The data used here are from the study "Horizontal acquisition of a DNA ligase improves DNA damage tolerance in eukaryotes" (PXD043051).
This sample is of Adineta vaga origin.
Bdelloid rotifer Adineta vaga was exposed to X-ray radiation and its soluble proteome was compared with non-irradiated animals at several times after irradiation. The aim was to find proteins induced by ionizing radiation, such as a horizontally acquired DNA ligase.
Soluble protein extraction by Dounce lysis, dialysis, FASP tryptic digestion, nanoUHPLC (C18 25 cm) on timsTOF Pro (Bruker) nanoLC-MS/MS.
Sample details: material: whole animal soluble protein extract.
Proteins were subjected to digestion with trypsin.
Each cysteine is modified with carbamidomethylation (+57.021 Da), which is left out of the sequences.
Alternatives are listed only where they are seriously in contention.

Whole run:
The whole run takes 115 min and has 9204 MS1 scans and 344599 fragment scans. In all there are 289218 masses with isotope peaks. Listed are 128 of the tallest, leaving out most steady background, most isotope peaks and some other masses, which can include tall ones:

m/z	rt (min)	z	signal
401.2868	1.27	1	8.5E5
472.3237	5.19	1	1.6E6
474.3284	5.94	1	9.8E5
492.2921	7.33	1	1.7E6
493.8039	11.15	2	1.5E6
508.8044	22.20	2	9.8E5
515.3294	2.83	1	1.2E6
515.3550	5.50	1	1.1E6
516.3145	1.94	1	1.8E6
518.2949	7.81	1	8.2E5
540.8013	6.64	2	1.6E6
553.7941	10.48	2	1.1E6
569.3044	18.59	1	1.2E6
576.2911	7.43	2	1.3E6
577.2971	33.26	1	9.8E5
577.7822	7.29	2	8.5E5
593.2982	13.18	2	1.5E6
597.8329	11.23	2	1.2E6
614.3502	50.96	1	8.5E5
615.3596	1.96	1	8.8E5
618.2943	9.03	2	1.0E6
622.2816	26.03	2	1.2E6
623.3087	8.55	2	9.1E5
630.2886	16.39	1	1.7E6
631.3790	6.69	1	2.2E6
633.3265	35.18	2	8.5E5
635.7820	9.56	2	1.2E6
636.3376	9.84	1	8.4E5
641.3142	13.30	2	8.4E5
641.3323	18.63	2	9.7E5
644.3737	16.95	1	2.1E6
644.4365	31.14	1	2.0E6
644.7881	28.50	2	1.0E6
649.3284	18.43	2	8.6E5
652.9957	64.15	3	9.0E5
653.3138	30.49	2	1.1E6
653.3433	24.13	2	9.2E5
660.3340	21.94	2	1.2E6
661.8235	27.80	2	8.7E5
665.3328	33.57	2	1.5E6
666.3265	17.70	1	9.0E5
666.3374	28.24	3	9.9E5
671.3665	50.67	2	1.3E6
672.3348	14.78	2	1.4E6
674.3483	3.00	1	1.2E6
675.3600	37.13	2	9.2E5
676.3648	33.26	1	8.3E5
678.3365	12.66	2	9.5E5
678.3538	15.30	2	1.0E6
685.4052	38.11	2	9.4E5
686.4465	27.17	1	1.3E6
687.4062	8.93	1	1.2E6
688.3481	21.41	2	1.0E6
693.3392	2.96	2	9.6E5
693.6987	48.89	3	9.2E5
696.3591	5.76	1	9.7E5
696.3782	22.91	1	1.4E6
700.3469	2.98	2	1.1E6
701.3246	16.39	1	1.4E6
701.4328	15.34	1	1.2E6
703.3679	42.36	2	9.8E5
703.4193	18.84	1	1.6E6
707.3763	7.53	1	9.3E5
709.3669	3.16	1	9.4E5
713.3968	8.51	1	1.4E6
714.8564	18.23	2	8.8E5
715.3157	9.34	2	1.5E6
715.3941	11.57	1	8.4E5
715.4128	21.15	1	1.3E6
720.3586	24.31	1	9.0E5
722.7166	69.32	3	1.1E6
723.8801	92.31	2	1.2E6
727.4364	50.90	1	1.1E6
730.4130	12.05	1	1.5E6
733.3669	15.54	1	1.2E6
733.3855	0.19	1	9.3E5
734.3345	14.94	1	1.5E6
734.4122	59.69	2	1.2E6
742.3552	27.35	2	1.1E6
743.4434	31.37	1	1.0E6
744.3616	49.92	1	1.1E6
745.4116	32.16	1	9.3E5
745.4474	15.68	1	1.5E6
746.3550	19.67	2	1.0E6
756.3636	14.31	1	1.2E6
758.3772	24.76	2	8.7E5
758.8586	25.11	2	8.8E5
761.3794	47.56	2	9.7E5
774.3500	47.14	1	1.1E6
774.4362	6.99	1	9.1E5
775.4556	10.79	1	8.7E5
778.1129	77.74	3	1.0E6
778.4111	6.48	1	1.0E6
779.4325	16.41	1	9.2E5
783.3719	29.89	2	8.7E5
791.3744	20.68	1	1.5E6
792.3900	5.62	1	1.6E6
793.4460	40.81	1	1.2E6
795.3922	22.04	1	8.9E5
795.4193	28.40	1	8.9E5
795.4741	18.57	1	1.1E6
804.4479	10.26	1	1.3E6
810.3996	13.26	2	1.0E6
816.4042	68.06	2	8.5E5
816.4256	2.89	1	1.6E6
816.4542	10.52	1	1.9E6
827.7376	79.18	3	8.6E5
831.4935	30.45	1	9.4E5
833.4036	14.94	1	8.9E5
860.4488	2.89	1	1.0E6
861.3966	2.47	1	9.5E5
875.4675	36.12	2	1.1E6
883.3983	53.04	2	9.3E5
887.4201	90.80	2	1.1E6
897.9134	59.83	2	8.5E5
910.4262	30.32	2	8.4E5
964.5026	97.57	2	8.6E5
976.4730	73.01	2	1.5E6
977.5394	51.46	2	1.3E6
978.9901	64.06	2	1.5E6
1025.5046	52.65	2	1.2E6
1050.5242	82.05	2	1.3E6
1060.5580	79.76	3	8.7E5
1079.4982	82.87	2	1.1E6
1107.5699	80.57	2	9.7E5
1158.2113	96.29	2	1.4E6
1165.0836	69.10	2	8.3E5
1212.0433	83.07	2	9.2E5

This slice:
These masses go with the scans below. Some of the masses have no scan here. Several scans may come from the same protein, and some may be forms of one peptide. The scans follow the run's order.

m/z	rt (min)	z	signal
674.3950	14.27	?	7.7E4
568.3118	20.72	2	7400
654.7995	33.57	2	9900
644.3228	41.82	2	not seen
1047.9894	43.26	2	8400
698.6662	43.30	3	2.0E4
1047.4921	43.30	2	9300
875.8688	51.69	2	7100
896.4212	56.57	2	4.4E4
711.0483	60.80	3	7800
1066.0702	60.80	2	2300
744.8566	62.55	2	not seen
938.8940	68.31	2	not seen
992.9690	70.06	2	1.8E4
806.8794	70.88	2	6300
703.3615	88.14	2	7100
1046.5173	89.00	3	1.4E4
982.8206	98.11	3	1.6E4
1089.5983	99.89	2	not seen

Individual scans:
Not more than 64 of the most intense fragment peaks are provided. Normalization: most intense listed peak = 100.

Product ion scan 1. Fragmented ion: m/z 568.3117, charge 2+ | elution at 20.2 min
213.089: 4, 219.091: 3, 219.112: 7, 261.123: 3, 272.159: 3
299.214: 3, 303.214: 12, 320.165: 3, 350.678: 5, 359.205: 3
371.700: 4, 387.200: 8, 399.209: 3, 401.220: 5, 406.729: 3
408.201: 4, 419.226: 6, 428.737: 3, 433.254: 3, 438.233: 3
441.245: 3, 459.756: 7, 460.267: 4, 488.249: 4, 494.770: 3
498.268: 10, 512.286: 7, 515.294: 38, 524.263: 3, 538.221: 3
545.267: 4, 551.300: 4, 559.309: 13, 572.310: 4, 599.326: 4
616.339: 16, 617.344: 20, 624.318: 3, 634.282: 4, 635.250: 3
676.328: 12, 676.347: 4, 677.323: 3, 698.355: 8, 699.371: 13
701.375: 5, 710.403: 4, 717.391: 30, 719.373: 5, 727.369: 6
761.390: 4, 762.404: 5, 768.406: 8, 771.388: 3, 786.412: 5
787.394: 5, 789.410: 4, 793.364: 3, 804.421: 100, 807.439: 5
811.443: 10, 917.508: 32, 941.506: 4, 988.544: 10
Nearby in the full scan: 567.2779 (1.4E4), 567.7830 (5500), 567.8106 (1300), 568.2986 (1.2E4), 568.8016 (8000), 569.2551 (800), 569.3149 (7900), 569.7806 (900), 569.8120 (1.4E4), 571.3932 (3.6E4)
Assignments: 303.214 (y2 +RK); 515.294 (y4 +PD); 616.339 (y5 +T); 717.391 (y6 +T); 359.205 (y6^2+); 804.421 (y7 +S); 917.508 (y8 +I); 988.544 (y9 +A); 494.770 (y9^2+); 219.112 (b2 +FA); 419.226 (b4 +IS); 498.268 (y4-17); 599.326 (y5-17); 699.371 (y6-18); 786.412 (y7-18); 787.394 (y7-17); 401.220 (b4-18); 559.309 (precursor-18^2+); 213.089 (internal PD); 272.159 (internal AIS)
Proposed sequence: FAISTTPDRK
Confidence: 99%
Close rivals: none

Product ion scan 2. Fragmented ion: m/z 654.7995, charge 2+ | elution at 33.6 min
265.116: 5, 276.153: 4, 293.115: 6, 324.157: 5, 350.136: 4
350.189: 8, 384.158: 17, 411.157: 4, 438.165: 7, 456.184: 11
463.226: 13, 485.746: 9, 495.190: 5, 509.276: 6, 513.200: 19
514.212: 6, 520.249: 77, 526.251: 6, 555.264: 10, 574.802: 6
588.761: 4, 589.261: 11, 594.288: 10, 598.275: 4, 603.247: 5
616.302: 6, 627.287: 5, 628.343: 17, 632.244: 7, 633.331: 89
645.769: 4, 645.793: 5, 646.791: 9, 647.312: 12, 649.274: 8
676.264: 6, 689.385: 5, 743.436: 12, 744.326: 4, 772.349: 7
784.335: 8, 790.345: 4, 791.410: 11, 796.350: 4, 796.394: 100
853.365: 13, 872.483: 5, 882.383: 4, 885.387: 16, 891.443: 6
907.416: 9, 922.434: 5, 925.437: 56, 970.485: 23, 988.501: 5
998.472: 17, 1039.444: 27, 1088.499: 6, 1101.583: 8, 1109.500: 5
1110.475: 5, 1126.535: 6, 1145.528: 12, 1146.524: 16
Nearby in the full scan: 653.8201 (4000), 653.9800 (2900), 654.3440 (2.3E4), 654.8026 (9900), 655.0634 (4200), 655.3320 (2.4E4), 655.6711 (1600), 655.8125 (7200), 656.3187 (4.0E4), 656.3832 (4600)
Assignments: 463.226 (y4); 520.249 (y5 +G); 633.331 (y6 +L); 796.394 (y7 +Y); 925.437 (y8 +E); 1088.499 (y9 +Y); 1145.528 (y10 +G); 384.158 (b3 +YGY); 513.200 (b4 +E); 676.264 (b5 +Y); 616.302 (y6-17); 907.416 (y8-18); 495.190 (b4-18); 645.793 (precursor-18^2+); 265.116 (internal YE-28); 293.115 (internal YE); 350.136 (internal GYE); 1146.524 (y10 iso1)
Proposed sequence: YGYEYLGNSSR
Confidence: 99%
Close rivals: none

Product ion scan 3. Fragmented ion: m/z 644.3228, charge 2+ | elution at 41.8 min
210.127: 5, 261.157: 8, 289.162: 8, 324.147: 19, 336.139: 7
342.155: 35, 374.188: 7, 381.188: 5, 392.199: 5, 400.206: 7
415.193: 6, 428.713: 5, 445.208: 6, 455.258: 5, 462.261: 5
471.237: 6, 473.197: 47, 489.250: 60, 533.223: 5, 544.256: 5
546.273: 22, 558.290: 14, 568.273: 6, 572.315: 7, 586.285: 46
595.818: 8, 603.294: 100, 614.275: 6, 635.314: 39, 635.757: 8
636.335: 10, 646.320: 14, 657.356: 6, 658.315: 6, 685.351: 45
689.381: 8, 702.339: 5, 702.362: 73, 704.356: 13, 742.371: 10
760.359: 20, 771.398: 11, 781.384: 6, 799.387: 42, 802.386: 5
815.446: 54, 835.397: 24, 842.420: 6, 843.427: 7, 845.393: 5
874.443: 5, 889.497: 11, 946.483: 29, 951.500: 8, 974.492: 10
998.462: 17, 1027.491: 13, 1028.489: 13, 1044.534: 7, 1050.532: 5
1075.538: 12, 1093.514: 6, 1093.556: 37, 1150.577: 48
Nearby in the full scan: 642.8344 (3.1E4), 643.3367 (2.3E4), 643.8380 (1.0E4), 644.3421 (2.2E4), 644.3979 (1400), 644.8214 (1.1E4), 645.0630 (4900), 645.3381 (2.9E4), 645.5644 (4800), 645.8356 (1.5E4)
Assignments: 261.157 (y3 +GGK); 392.199 (y4 +M); 489.250 (y5 +P); 546.273 (y6 +G); 603.294 (y7 +G); 702.362 (y8 +V); 815.446 (y9 +I); 946.483 (y10 +M); 1093.556 (y11 +F); 1150.577 (y12 +G); 342.155 (b3 +HGF); 473.197 (b4 +M); 586.285 (b5 +I); 685.351 (b6 +V); 742.371 (b7 +G); 799.387 (b8 +G); 1027.491 (b10 +PM); 374.188 (y4-18); 324.147 (b3-18); 568.273 (b5-18); 781.384 (b8-18); 558.290 (a5); 657.356 (a6); 771.398 (a8); 635.314 (precursor-18^2+); 336.139 (internal GFM); 1028.489 (b10 iso1)
Proposed sequence: HGFMIVGGPMGGK
Confidence: 99%
Close rivals: none

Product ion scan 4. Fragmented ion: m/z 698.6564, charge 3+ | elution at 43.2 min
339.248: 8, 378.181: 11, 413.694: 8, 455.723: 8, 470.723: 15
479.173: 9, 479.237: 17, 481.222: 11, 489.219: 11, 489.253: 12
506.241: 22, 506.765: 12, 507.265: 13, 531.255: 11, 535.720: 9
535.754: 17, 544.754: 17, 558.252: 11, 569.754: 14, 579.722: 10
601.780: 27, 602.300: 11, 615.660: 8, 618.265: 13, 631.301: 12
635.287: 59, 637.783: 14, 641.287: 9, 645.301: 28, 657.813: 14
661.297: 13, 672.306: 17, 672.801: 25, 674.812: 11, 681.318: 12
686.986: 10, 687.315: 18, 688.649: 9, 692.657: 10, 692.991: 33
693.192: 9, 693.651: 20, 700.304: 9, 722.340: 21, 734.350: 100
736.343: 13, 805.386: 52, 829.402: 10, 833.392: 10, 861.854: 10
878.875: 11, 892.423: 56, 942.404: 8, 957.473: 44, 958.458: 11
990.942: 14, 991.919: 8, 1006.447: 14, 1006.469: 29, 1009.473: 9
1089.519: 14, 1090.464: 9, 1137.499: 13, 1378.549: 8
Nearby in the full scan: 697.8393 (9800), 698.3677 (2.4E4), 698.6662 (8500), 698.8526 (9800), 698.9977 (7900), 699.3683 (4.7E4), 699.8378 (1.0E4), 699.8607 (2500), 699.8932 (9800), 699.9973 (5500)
Assignments: 378.181 (y3 +ACK); 506.241 (y4 +Q); 635.287 (y5 +E); 734.350 (y6 +V); 805.386 (y7 +A); 1137.499 (y10 +M[Oxidation]NA); 942.404 (y16^2+); 990.942 (y17^2+ +P); 829.402 (b7); 957.473 (b8 +Q); 479.237 (b8^2+); 645.301 (b11^2+ +M[Oxidation]NA); 489.219 (y4-17); 618.265 (y5-17); 470.723 (b8-17^2+); 672.306 (b12-17^2+); 692.657 (precursor-18^3+); 692.991 (precursor-17^3+)
Proposed sequence: LPKPDYDQM[Oxidation]NAAVEQACK
Confidence: 99%
Close rivals: none

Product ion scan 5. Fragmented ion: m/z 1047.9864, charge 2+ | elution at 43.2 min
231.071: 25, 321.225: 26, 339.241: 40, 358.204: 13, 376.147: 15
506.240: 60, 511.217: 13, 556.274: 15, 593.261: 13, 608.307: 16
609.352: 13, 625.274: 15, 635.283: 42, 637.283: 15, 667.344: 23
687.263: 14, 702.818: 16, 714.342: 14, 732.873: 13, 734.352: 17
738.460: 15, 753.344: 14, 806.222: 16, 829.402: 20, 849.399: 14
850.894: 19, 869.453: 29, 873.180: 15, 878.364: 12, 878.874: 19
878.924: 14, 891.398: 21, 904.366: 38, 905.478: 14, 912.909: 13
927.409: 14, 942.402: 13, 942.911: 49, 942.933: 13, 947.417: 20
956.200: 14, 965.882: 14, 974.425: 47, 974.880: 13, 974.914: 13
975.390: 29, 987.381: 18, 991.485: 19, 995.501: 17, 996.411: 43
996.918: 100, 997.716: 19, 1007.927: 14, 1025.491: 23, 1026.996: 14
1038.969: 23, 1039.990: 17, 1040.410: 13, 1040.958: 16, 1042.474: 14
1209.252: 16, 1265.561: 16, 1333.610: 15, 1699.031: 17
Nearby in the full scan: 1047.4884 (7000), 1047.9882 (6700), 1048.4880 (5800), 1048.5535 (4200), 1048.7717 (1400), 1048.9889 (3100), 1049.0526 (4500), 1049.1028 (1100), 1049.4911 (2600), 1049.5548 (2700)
Assignments: 506.240 (y4); 635.283 (y5 +E); 734.352 (y6 +V); 1265.561 (y11); 878.364 (y15^2+); 942.402 (y16^2+ +K); 339.241 (b3 +LPK); 829.402 (b7); 974.425 (b17^2+); 321.225 (b3-18); 1038.969 (precursor-17^2+); 942.911 (y16^2+ iso1)
Proposed sequence: LPKPDYDQM[Oxidation]NAAVEQACK via the M+1 peak
Confidence: 60%
Close rivals: none

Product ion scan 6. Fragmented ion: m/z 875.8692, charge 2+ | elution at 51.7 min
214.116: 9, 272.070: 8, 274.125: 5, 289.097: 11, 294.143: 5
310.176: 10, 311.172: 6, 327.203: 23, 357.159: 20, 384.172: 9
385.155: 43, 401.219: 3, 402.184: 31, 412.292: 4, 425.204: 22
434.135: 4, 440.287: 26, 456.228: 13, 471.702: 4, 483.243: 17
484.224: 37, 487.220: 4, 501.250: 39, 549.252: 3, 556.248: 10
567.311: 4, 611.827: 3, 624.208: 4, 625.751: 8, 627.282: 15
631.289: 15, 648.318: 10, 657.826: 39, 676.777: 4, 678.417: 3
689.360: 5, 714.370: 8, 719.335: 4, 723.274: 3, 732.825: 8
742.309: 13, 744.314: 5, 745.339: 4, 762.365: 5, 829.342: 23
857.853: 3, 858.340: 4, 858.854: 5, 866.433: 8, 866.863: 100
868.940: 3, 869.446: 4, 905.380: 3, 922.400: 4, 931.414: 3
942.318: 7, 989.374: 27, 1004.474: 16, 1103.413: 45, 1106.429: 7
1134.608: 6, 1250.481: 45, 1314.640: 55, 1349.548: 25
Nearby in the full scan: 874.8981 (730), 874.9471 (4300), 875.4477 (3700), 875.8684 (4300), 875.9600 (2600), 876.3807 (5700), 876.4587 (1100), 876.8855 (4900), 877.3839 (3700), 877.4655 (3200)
Assignments: 310.176 (y2 +YK); 425.204 (y3 +D); 556.248 (y4 +M); 627.282 (y5 +A); 742.309 (y6 +D); 829.342 (y7 +S); 989.374 (y8 +C); 1103.413 (y9 +N); 1250.481 (y10 +F); 625.751 (y10^2+); 1349.548 (y11 +V); 289.097 (b2 +QC); 402.184 (b3 +I); 501.250 (b4 +V); 648.318 (b5 +F); 762.365 (b6 +N); 922.400 (b7 +C); 272.070 (b2-17); 384.172 (b3-18); 385.155 (b3-17); 483.243 (b4-18); 484.224 (b4-17); 631.289 (b5-17); 745.339 (b6-17); 905.380 (b7-17); 1106.429 (b9-18); 866.863 (precursor-18^2+); 274.125 (internal CI); 434.135 (internal CSDA)
Proposed sequence: QCIVFNCSDAMDYK
Confidence: 99%
Close rivals: none

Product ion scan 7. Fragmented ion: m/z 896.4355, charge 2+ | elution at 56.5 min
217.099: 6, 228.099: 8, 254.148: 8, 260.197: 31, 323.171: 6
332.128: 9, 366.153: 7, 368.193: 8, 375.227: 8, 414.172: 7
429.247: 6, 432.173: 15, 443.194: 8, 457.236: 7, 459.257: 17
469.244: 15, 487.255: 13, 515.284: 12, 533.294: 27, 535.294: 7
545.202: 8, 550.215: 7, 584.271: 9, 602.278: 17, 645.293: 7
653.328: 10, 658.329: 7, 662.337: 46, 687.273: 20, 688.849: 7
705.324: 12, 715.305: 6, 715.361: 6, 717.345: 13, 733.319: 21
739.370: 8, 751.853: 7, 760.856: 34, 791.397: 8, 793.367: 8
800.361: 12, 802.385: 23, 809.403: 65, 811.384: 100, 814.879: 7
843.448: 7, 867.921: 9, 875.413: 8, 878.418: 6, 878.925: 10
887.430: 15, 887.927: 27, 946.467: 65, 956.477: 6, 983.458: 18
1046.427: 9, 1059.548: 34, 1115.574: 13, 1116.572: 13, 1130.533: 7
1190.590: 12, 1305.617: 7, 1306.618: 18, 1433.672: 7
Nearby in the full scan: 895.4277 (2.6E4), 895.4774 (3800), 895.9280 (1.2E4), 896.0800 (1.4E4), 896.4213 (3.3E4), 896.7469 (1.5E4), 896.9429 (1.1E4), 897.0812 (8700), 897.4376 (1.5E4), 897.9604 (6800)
Assignments: 260.197 (y2 +IK); 375.227 (y3 +D); 533.294 (y5 +GT); 662.337 (y6 +E); 809.403 (y7 +F); 946.467 (y8 +H); 1059.548 (y9 +I); 1190.590 (y10 +M); 1305.617 (y11 +D); 1433.672 (y13 +GA); 717.345 (y13^2+); 760.856 (y14^2+ +S); 811.384 (y15^2+ +T); 867.921 (y16^2+ +I); 487.255 (b6); 602.278 (b7 +D); 733.319 (b8 +M); 983.458 (b10 +IH); 1130.533 (b11 +F); 515.284 (y5-18); 791.397 (y7-18); 751.853 (y14-18^2+); 802.385 (y15-18^2+); 254.148 (b3-18); 469.244 (b6-18); 584.271 (b7-18); 715.305 (b8-18); 459.257 (a6); 705.324 (a8); 887.430 (precursor-18^2+); 887.927 (precursor-17^2+)
Proposed sequence: GITSGADMIHFEGTDIK
Confidence: 99%
Close rivals: none

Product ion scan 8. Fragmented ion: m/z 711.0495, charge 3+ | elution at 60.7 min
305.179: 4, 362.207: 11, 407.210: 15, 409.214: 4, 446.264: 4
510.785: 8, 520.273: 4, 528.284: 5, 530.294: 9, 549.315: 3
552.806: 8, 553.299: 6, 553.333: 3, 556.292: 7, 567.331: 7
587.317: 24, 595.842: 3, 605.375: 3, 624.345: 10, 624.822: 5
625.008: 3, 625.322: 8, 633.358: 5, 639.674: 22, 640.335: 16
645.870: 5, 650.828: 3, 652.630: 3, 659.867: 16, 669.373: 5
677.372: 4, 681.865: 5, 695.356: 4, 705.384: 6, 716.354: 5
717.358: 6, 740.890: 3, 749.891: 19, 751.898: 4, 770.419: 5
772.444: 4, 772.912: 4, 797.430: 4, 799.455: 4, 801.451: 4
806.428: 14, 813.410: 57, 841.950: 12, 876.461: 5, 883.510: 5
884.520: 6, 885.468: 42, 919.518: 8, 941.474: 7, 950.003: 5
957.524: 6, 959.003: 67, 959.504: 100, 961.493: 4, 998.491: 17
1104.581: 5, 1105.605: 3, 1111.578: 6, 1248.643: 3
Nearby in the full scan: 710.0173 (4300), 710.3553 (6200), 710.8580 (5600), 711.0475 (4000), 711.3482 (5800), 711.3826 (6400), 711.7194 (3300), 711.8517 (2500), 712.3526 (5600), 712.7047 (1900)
Assignments: 305.179 (y3 +TGK); 530.294 (y6 +PAG); 587.317 (y7 +G); 716.354 (y8 +E); 813.410 (y9 +P); 407.210 (y9^2+); 941.474 (y11 +GA); 998.491 (y12 +G); 1111.578 (y13 +L); 556.292 (y13^2+); 1248.643 (y14 +H); 624.822 (y14^2+); 749.891 (y16^2+ +HL); 806.428 (y17^2+ +L); 841.950 (y18^2+ +A); 959.003 (y20^2+ +FS); 639.674 (y20^3+); 362.207 (b3 +TLF); 520.273 (b5 +SA); 633.358 (b6 +L); 770.419 (b7 +H); 883.510 (b8 +L); 510.785 (b9^2+ +H); 567.331 (b10^2+ +L); 595.842 (b11^2+ +G); 624.345 (b12^2+ +G); 659.867 (b13^2+ +A); 772.912 (b15^2+ +PE); 885.468 (b18^2+ +GPA); 740.890 (y16-18^2+); 797.430 (y17-18^2+); 950.003 (y20-18^2+); 876.461 (b18-18^2+); 705.384 (precursor-17^3+); 625.322 (y14^2+ iso1); 959.504 (y20^2+ iso1)
Proposed sequence: TLFSALHLHLGGAPEGPAGTGK
Confidence: 99%
Close rivals: none

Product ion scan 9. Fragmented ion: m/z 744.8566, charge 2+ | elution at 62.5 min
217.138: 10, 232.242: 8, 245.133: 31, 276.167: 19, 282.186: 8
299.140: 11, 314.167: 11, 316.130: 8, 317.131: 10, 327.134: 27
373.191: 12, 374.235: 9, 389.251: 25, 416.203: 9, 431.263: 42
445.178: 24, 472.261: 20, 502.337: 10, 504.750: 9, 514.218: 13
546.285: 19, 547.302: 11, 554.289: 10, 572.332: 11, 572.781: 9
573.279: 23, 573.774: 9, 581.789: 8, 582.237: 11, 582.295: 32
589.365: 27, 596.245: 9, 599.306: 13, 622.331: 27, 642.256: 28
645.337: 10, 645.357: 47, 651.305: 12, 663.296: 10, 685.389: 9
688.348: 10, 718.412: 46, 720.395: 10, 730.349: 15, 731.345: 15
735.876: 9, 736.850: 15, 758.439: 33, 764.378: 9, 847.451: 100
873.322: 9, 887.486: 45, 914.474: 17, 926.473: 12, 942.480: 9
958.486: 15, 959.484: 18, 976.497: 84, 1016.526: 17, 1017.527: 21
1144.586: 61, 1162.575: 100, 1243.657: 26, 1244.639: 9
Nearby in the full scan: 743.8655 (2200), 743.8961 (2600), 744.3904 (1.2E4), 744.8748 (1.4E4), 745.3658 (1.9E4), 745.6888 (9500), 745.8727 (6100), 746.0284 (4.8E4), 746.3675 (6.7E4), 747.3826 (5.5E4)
Assignments: 276.167 (y2 +TR); 389.251 (y3 +L); 502.337 (y4 +L); 589.365 (y5 +S); 718.412 (y6 +E); 847.451 (y7 +E); 976.497 (y8 +E); 1162.575 (y9 +W); 581.789 (y9^2+); 327.134 (b2 +YY); 642.256 (b4 +WE); 958.486 (y8-18); 572.781 (y9-18^2+); 573.279 (y9-17^2+); 299.140 (a2); 316.130 (internal WE); 959.484 (y8-18 iso1)
Proposed sequence: YYWEEESLLTR
Confidence: 99%
Close rivals: none
Likely also present: LMVGAEEIVDGNLK [z=2] - 245.133 (b2); 431.263 (y4); 472.261 (b5); 546.285 (y5); 645.357 (y6); 730.349 (b7); 758.439 (y7); 887.486 (y8); 1016.526 (y9); 1144.586 (y11); 1243.657 (y12)

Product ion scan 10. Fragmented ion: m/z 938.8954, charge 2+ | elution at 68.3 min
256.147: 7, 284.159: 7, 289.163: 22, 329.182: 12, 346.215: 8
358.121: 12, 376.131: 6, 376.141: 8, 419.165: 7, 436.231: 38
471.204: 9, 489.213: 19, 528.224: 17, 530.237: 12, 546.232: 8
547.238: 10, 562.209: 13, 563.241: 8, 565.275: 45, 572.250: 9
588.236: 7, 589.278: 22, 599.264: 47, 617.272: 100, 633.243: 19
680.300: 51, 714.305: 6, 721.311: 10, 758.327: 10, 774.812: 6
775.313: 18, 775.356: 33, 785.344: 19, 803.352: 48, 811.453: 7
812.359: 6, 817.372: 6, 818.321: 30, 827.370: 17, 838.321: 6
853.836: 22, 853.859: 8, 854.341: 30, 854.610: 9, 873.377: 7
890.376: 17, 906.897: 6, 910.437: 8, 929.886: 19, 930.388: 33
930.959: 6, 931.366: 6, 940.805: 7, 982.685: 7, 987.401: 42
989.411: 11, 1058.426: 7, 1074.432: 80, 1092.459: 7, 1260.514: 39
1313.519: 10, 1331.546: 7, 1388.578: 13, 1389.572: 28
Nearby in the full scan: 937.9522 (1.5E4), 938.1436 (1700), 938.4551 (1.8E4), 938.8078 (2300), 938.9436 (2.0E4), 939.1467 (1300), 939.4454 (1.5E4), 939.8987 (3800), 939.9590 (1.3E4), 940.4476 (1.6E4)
Assignments: 289.163 (y2 +NR); 436.231 (y3 +F); 565.275 (y4 +E); 680.300 (y5 +D); 827.370 (y6 +F); 987.401 (y7 +C); 1074.432 (y8 +S); 1260.514 (y9 +W); 1331.546 (y10 +A); 1388.578 (y11 +G); 774.812 (y12^2+ +C); 818.321 (y13^2+ +S); 853.836 (y14^2+ +A); 329.182 (b4); 489.213 (b5 +C); 546.232 (b6 +G); 617.272 (b7 +A); 803.352 (b8 +W); 890.376 (b9 +S); 471.204 (b5-18); 528.224 (b6-18); 599.264 (b7-18); 785.344 (b8-18); 589.278 (a7); 775.356 (a8); 929.886 (precursor-18^2+); 376.131 (internal ASCG); 854.341 (y14^2+ iso1); 930.388 (precursor-18^2+ iso1)
Proposed sequence: GLASCGAWSCFDEFNR
Confidence: 99%
Close rivals: none

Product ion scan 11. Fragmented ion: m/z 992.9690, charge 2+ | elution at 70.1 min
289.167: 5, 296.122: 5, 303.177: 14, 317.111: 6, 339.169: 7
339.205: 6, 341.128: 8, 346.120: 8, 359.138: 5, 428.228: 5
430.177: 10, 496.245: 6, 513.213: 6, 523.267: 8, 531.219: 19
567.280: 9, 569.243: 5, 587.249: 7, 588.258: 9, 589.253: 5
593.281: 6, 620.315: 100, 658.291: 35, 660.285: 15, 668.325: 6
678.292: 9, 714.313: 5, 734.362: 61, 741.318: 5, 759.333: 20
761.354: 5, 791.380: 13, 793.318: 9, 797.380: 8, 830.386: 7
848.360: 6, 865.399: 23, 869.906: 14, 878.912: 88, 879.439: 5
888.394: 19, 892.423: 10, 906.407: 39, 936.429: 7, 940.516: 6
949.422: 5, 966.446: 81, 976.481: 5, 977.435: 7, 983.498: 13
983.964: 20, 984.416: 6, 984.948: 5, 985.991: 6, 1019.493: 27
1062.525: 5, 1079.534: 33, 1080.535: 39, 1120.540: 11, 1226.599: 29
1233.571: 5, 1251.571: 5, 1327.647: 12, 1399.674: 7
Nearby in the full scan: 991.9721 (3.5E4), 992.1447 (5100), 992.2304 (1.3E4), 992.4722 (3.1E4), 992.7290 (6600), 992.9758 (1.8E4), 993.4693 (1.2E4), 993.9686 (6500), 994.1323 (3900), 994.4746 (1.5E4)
Assignments: 303.177 (y3 +AGR); 523.267 (y5 +GY); 620.315 (y6 +P); 734.362 (y7 +N); 865.399 (y8 +M); 966.446 (y9 +T); 1079.534 (y10 +I); 1226.599 (y11 +F); 1327.647 (y12 +T); 830.386 (y15^2+ +TCA); 878.912 (y16^2+ +P); 936.429 (y17^2+ +D); 587.249 (b5); 658.291 (b6 +A); 759.333 (b7 +T); 906.407 (b8 +F); 1019.493 (b9 +I); 1120.540 (b10 +T); 1251.571 (b11 +M); 848.360 (y8-17); 949.422 (y9-17); 869.906 (y16-18^2+); 569.243 (b5-18); 741.318 (b7-18); 888.394 (b8-18); 1233.571 (b11-18); 983.964 (precursor-18^2+); 341.128 (internal PTC-18); 359.138 (internal PTC); 430.177 (internal PTCA); 678.292 (internal PTCATF); 1080.535 (y10 iso1)
Proposed sequence: LDPTCATFITMNPGYAGR
Confidence: 99%
Close rivals: none

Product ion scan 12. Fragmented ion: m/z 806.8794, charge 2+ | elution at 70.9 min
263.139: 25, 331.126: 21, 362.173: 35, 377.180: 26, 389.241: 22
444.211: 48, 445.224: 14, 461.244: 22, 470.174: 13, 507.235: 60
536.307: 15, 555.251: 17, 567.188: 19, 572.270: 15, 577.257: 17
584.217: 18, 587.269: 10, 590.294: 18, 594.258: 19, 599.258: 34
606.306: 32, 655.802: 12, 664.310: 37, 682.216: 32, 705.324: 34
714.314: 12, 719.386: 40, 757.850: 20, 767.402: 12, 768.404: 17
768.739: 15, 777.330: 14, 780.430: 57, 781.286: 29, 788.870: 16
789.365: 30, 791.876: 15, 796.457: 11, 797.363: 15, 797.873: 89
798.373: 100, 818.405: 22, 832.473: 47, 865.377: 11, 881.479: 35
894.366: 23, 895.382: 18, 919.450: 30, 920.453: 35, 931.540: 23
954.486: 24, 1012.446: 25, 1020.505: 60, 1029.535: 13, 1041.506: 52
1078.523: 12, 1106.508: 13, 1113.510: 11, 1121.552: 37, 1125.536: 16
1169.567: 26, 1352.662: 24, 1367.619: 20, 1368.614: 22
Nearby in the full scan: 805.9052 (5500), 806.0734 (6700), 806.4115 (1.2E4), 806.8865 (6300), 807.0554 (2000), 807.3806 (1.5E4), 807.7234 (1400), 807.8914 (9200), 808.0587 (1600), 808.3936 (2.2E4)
Assignments: 389.241 (y3 +LEK); 536.307 (y4 +F); 780.430 (y6 +PF); 881.479 (y7 +T); 1041.506 (y8 +C); 1169.567 (y9 +Q); 331.126 (b3 +DTN); 444.211 (b4 +L); 572.270 (b5 +Q); 798.373 (precursor-17^2+)
Proposed sequence: DTNLQCTPFFLEK
Confidence: 90%
Close rivals: none

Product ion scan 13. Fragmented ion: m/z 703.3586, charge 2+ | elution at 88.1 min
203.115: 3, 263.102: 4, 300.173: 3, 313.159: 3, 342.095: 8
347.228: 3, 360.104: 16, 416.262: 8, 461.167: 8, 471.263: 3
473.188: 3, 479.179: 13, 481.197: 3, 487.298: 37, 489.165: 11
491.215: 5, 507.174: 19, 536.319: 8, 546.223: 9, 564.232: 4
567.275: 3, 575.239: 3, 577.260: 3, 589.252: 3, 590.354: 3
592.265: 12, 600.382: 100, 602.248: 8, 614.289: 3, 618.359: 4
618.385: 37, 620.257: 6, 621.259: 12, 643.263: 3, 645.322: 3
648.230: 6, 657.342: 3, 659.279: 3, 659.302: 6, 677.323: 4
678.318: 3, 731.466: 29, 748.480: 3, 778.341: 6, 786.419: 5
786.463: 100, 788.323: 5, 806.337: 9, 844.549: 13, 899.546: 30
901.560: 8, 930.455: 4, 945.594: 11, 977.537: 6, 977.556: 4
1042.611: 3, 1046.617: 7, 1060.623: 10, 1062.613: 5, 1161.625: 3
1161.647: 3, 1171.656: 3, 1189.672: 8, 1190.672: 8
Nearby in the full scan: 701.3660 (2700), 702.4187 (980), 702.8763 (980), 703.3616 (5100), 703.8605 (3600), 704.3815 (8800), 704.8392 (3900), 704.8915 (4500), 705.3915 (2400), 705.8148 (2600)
Assignments: 416.262 (y3 +QLR); 487.298 (y4 +A); 600.382 (y5 +L); 786.463 (y6 +W); 899.546 (y7 +L); 1046.617 (y8 +F); 1161.647 (y9 +D); 360.104 (b3 +EDD); 507.174 (b4 +F); 620.257 (b5 +L); 806.337 (b6 +W); 342.095 (b3-18); 489.165 (b4-18); 602.248 (b5-18); 788.323 (b6-18); 479.179 (a4); 592.265 (a5); 778.341 (a6); 263.102 (internal DF); 300.173 (internal LW); 491.215 (internal DDFL)
Proposed sequence: EDDFLWLAQLR
Confidence: 99%
Close rivals: none

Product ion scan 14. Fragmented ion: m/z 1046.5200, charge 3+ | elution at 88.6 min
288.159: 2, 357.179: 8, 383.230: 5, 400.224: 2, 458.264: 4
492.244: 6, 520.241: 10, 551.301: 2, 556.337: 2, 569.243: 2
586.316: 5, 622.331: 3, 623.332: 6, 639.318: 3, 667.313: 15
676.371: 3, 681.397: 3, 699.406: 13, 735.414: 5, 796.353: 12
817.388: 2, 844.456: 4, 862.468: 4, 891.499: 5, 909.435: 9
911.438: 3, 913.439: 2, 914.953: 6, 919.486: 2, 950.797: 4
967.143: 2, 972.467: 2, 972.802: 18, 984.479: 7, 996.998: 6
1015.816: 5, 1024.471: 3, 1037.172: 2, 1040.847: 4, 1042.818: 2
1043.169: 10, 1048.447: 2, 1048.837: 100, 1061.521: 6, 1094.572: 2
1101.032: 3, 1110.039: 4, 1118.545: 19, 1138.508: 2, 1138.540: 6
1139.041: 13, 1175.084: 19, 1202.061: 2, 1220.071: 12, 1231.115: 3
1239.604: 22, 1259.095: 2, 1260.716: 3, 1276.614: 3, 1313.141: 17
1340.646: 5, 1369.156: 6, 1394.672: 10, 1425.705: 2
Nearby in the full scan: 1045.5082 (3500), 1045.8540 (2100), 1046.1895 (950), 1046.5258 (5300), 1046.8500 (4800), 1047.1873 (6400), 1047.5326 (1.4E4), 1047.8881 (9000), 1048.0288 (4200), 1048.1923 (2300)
Assignments: 551.301 (y4); 622.331 (y5 +A); 735.414 (y6 +L); 891.499 (y8 +GV); 914.953 (y16^2+); 972.467 (y17^2+ +D); 1110.039 (y19^2+ +QF); 1138.540 (y20^2+ +G); 1220.071 (y21^2+ +Y); 1276.614 (y22^2+ +L); 1340.646 (y23^2+ +Q); 1369.156 (y24^2+ +G); 1425.705 (y25^2+ +I); 950.797 (y25^3+); 984.479 (y26^3+ +T); 288.159 (b3 +SVT); 458.264 (b5 +IG); 586.316 (b6 +Q); 699.406 (b7 +L); 862.468 (b8 +Y); 919.486 (b9 +G); 1202.061 (b22^2+); 1101.032 (y19-18^2+); 383.230 (b4-18); 681.397 (b7-18); 844.456 (b8-18); 1040.847 (precursor-17^3+); 1139.041 (y20^2+ iso1)
Proposed sequence: SVTIGQLYGQFDPVSHEWSDGVLAVNYR
Confidence: 90%
Close rivals: none

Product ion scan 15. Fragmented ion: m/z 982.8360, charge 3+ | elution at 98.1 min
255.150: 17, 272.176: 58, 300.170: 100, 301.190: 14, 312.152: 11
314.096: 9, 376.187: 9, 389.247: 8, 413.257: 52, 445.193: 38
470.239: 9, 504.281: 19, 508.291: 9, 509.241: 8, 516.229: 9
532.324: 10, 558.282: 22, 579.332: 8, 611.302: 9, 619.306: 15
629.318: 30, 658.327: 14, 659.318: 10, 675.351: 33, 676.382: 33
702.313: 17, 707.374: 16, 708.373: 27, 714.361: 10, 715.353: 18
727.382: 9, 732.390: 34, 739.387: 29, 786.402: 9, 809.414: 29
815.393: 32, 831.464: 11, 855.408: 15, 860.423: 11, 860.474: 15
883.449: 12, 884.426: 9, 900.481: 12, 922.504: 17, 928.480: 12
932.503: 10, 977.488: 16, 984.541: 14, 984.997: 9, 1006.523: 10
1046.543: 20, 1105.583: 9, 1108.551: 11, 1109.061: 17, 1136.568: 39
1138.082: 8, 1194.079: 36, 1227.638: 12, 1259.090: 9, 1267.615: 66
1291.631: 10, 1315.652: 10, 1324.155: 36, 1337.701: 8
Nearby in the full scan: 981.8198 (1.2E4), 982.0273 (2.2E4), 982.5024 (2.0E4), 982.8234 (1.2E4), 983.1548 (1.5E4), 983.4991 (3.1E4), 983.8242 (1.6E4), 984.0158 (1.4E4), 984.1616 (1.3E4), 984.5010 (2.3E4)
Assignments: 389.247 (y3 +NKK); 504.281 (y4 +D); 619.306 (y5 +D); 732.390 (y6 +L); 831.464 (y7 +V); 932.503 (y8 +T); 1046.543 (y9 +N); 1291.631 (y11 +NM); 860.423 (y14^2+ +WIE); 1136.568 (y20^2+); 1194.079 (y21^2+ +D); 1267.615 (y22^2+ +F); 1324.155 (y23^2+ +I); 300.170 (b2 +WL); 413.257 (b3 +I); 675.351 (b5 +FD); 1227.638 (b11); 715.353 (y6-17); 1259.090 (y22-17^2+); 1315.652 (y23-17^2+); 714.361 (b6-18); 272.176 (a2); 376.187 (internal IFD)
Proposed sequence: WLIFDGPVDAIWIENMNTVLDDNKK
Confidence: 50%
Close rivals: WLLFDGPVDAIWIENMNTVLDDNKK 50%
Likely also present: DTDIIAWDLITEAGLYR [z=2] - 445.193 (b4); 508.291 (y4); 629.318 (b6); 809.414 (y7); 815.393 (b7); 922.504 (y8)

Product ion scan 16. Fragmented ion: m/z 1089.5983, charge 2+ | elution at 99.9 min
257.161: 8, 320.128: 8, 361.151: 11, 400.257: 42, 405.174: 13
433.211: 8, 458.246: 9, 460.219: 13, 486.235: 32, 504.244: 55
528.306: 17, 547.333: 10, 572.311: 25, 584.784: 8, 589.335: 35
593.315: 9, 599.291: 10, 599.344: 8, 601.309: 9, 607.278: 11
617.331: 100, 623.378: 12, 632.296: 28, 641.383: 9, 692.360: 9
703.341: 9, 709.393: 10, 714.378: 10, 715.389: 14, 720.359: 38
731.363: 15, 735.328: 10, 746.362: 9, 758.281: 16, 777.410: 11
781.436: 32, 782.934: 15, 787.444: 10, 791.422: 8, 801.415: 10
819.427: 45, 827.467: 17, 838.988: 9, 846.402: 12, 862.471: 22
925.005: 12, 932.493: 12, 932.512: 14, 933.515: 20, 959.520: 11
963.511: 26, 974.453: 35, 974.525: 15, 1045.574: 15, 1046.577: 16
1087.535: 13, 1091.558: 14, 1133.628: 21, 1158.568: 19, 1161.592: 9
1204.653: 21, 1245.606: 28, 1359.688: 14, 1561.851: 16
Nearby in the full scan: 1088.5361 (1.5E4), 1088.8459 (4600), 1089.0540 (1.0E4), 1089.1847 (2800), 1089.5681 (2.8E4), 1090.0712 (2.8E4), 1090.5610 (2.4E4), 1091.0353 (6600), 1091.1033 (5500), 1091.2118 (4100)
Assignments: 400.257 (y4); 547.333 (y5 +F); 862.471 (y8 +SDL); 963.511 (y9 +T); 1133.628 (y11 +GI); 1204.653 (y12 +A); 1561.851 (y15 +PLF); 781.436 (y15^2+); 959.520 (y19^2+); 504.244 (b5); 617.331 (b6 +L); 714.378 (b7 +P); 827.467 (b8 +L); 974.525 (b9 +F); 1045.574 (b10 +A); 486.235 (b5-18); 589.335 (a6); 1046.577 (b10 iso1)
Proposed sequence: FLAGDLPLFAGITSDLFPGVK
Confidence: 99%
Close rivals: none

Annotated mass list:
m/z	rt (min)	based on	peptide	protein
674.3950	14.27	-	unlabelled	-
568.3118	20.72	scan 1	FAISTTPDRK	Dynein axonemal heavy chain 7 (A0A813U8H9)
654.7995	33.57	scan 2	YGYEYLGNSSR	Dynein axonemal heavy chain 7 (A0A813U8H9)
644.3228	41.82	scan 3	HGFMIVGGPMGGK	Dynein axonemal heavy chain 7 (A0A813U8H9)
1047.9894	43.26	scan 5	LPKPDYDQM[Oxidation]NAAVEQACK via the M+1 peak (uncertain)	Dynein axonemal heavy chain 7 (A0A813U8H9), if the peptide is right
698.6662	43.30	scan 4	LPKPDYDQM[Oxidation]NAAVEQACK	Dynein axonemal heavy chain 7 (A0A813U8H9)
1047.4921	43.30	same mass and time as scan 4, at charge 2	LPKPDYDQM[Oxidation]NAAVEQACK	Dynein axonemal heavy chain 7 (A0A813U8H9)
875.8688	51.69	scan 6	QCIVFNCSDAMDYK	Dynein axonemal heavy chain 7 (A0A813U8H9)
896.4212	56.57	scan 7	GITSGADMIHFEGTDIK	Dynein axonemal heavy chain 7 (A0A813U8H9)
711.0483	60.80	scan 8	TLFSALHLHLGGAPEGPAGTGK	Dynein axonemal heavy chain 7 (A0A813U8H9)
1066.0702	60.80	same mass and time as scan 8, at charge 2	TLFSALHLHLGGAPEGPAGTGK	Dynein axonemal heavy chain 7 (A0A813U8H9)
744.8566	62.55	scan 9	YYWEEESLLTR	Dynein axonemal heavy chain 7 (A0A813U8H9)
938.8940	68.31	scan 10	GLASCGAWSCFDEFNR	Dynein axonemal heavy chain 7 (A0A813U8H9)
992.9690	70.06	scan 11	LDPTCATFITMNPGYAGR	Dynein axonemal heavy chain 7 (A0A813U8H9)
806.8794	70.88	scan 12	DTNLQCTPFFLEK	Dynein axonemal heavy chain 7 (A0A813U8H9)
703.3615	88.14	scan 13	EDDFLWLAQLR	Dynein axonemal heavy chain 7 (A0A813U8H9)
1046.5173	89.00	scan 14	SVTIGQLYGQFDPVSHEWSDGVLAVNYR	Dynein axonemal heavy chain 7 (A0A813U8H9)
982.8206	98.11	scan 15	WLIFDGPVDAIWIENMNTVLDDNKK (I or L uncertain)	Dynein axonemal heavy chain 7 (A0A813U8H9)
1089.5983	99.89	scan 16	FLAGDLPLFAGITSDLFPGVK	Dynein axonemal heavy chain 7 (A0A813U8H9)

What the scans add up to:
- Scans 1, 2, 3, 4, 6, 7, 8, 9, 10, 11, 12, 13, 14, 15 and 16: 15 peptides of Dynein axonemal heavy chain 7 (EDS130_LOCUS5955, A0A813U8H9, Adineta ricciae). These scans cover residues 1252-1273, 1281-1291, 1304-1325, 1339-1352, 1360-1375, 1394-1428, 1531-1582, 1594-1606, 1640-1667 and 1669-1703 of its 4363 residues. Scan 5 may belong here too.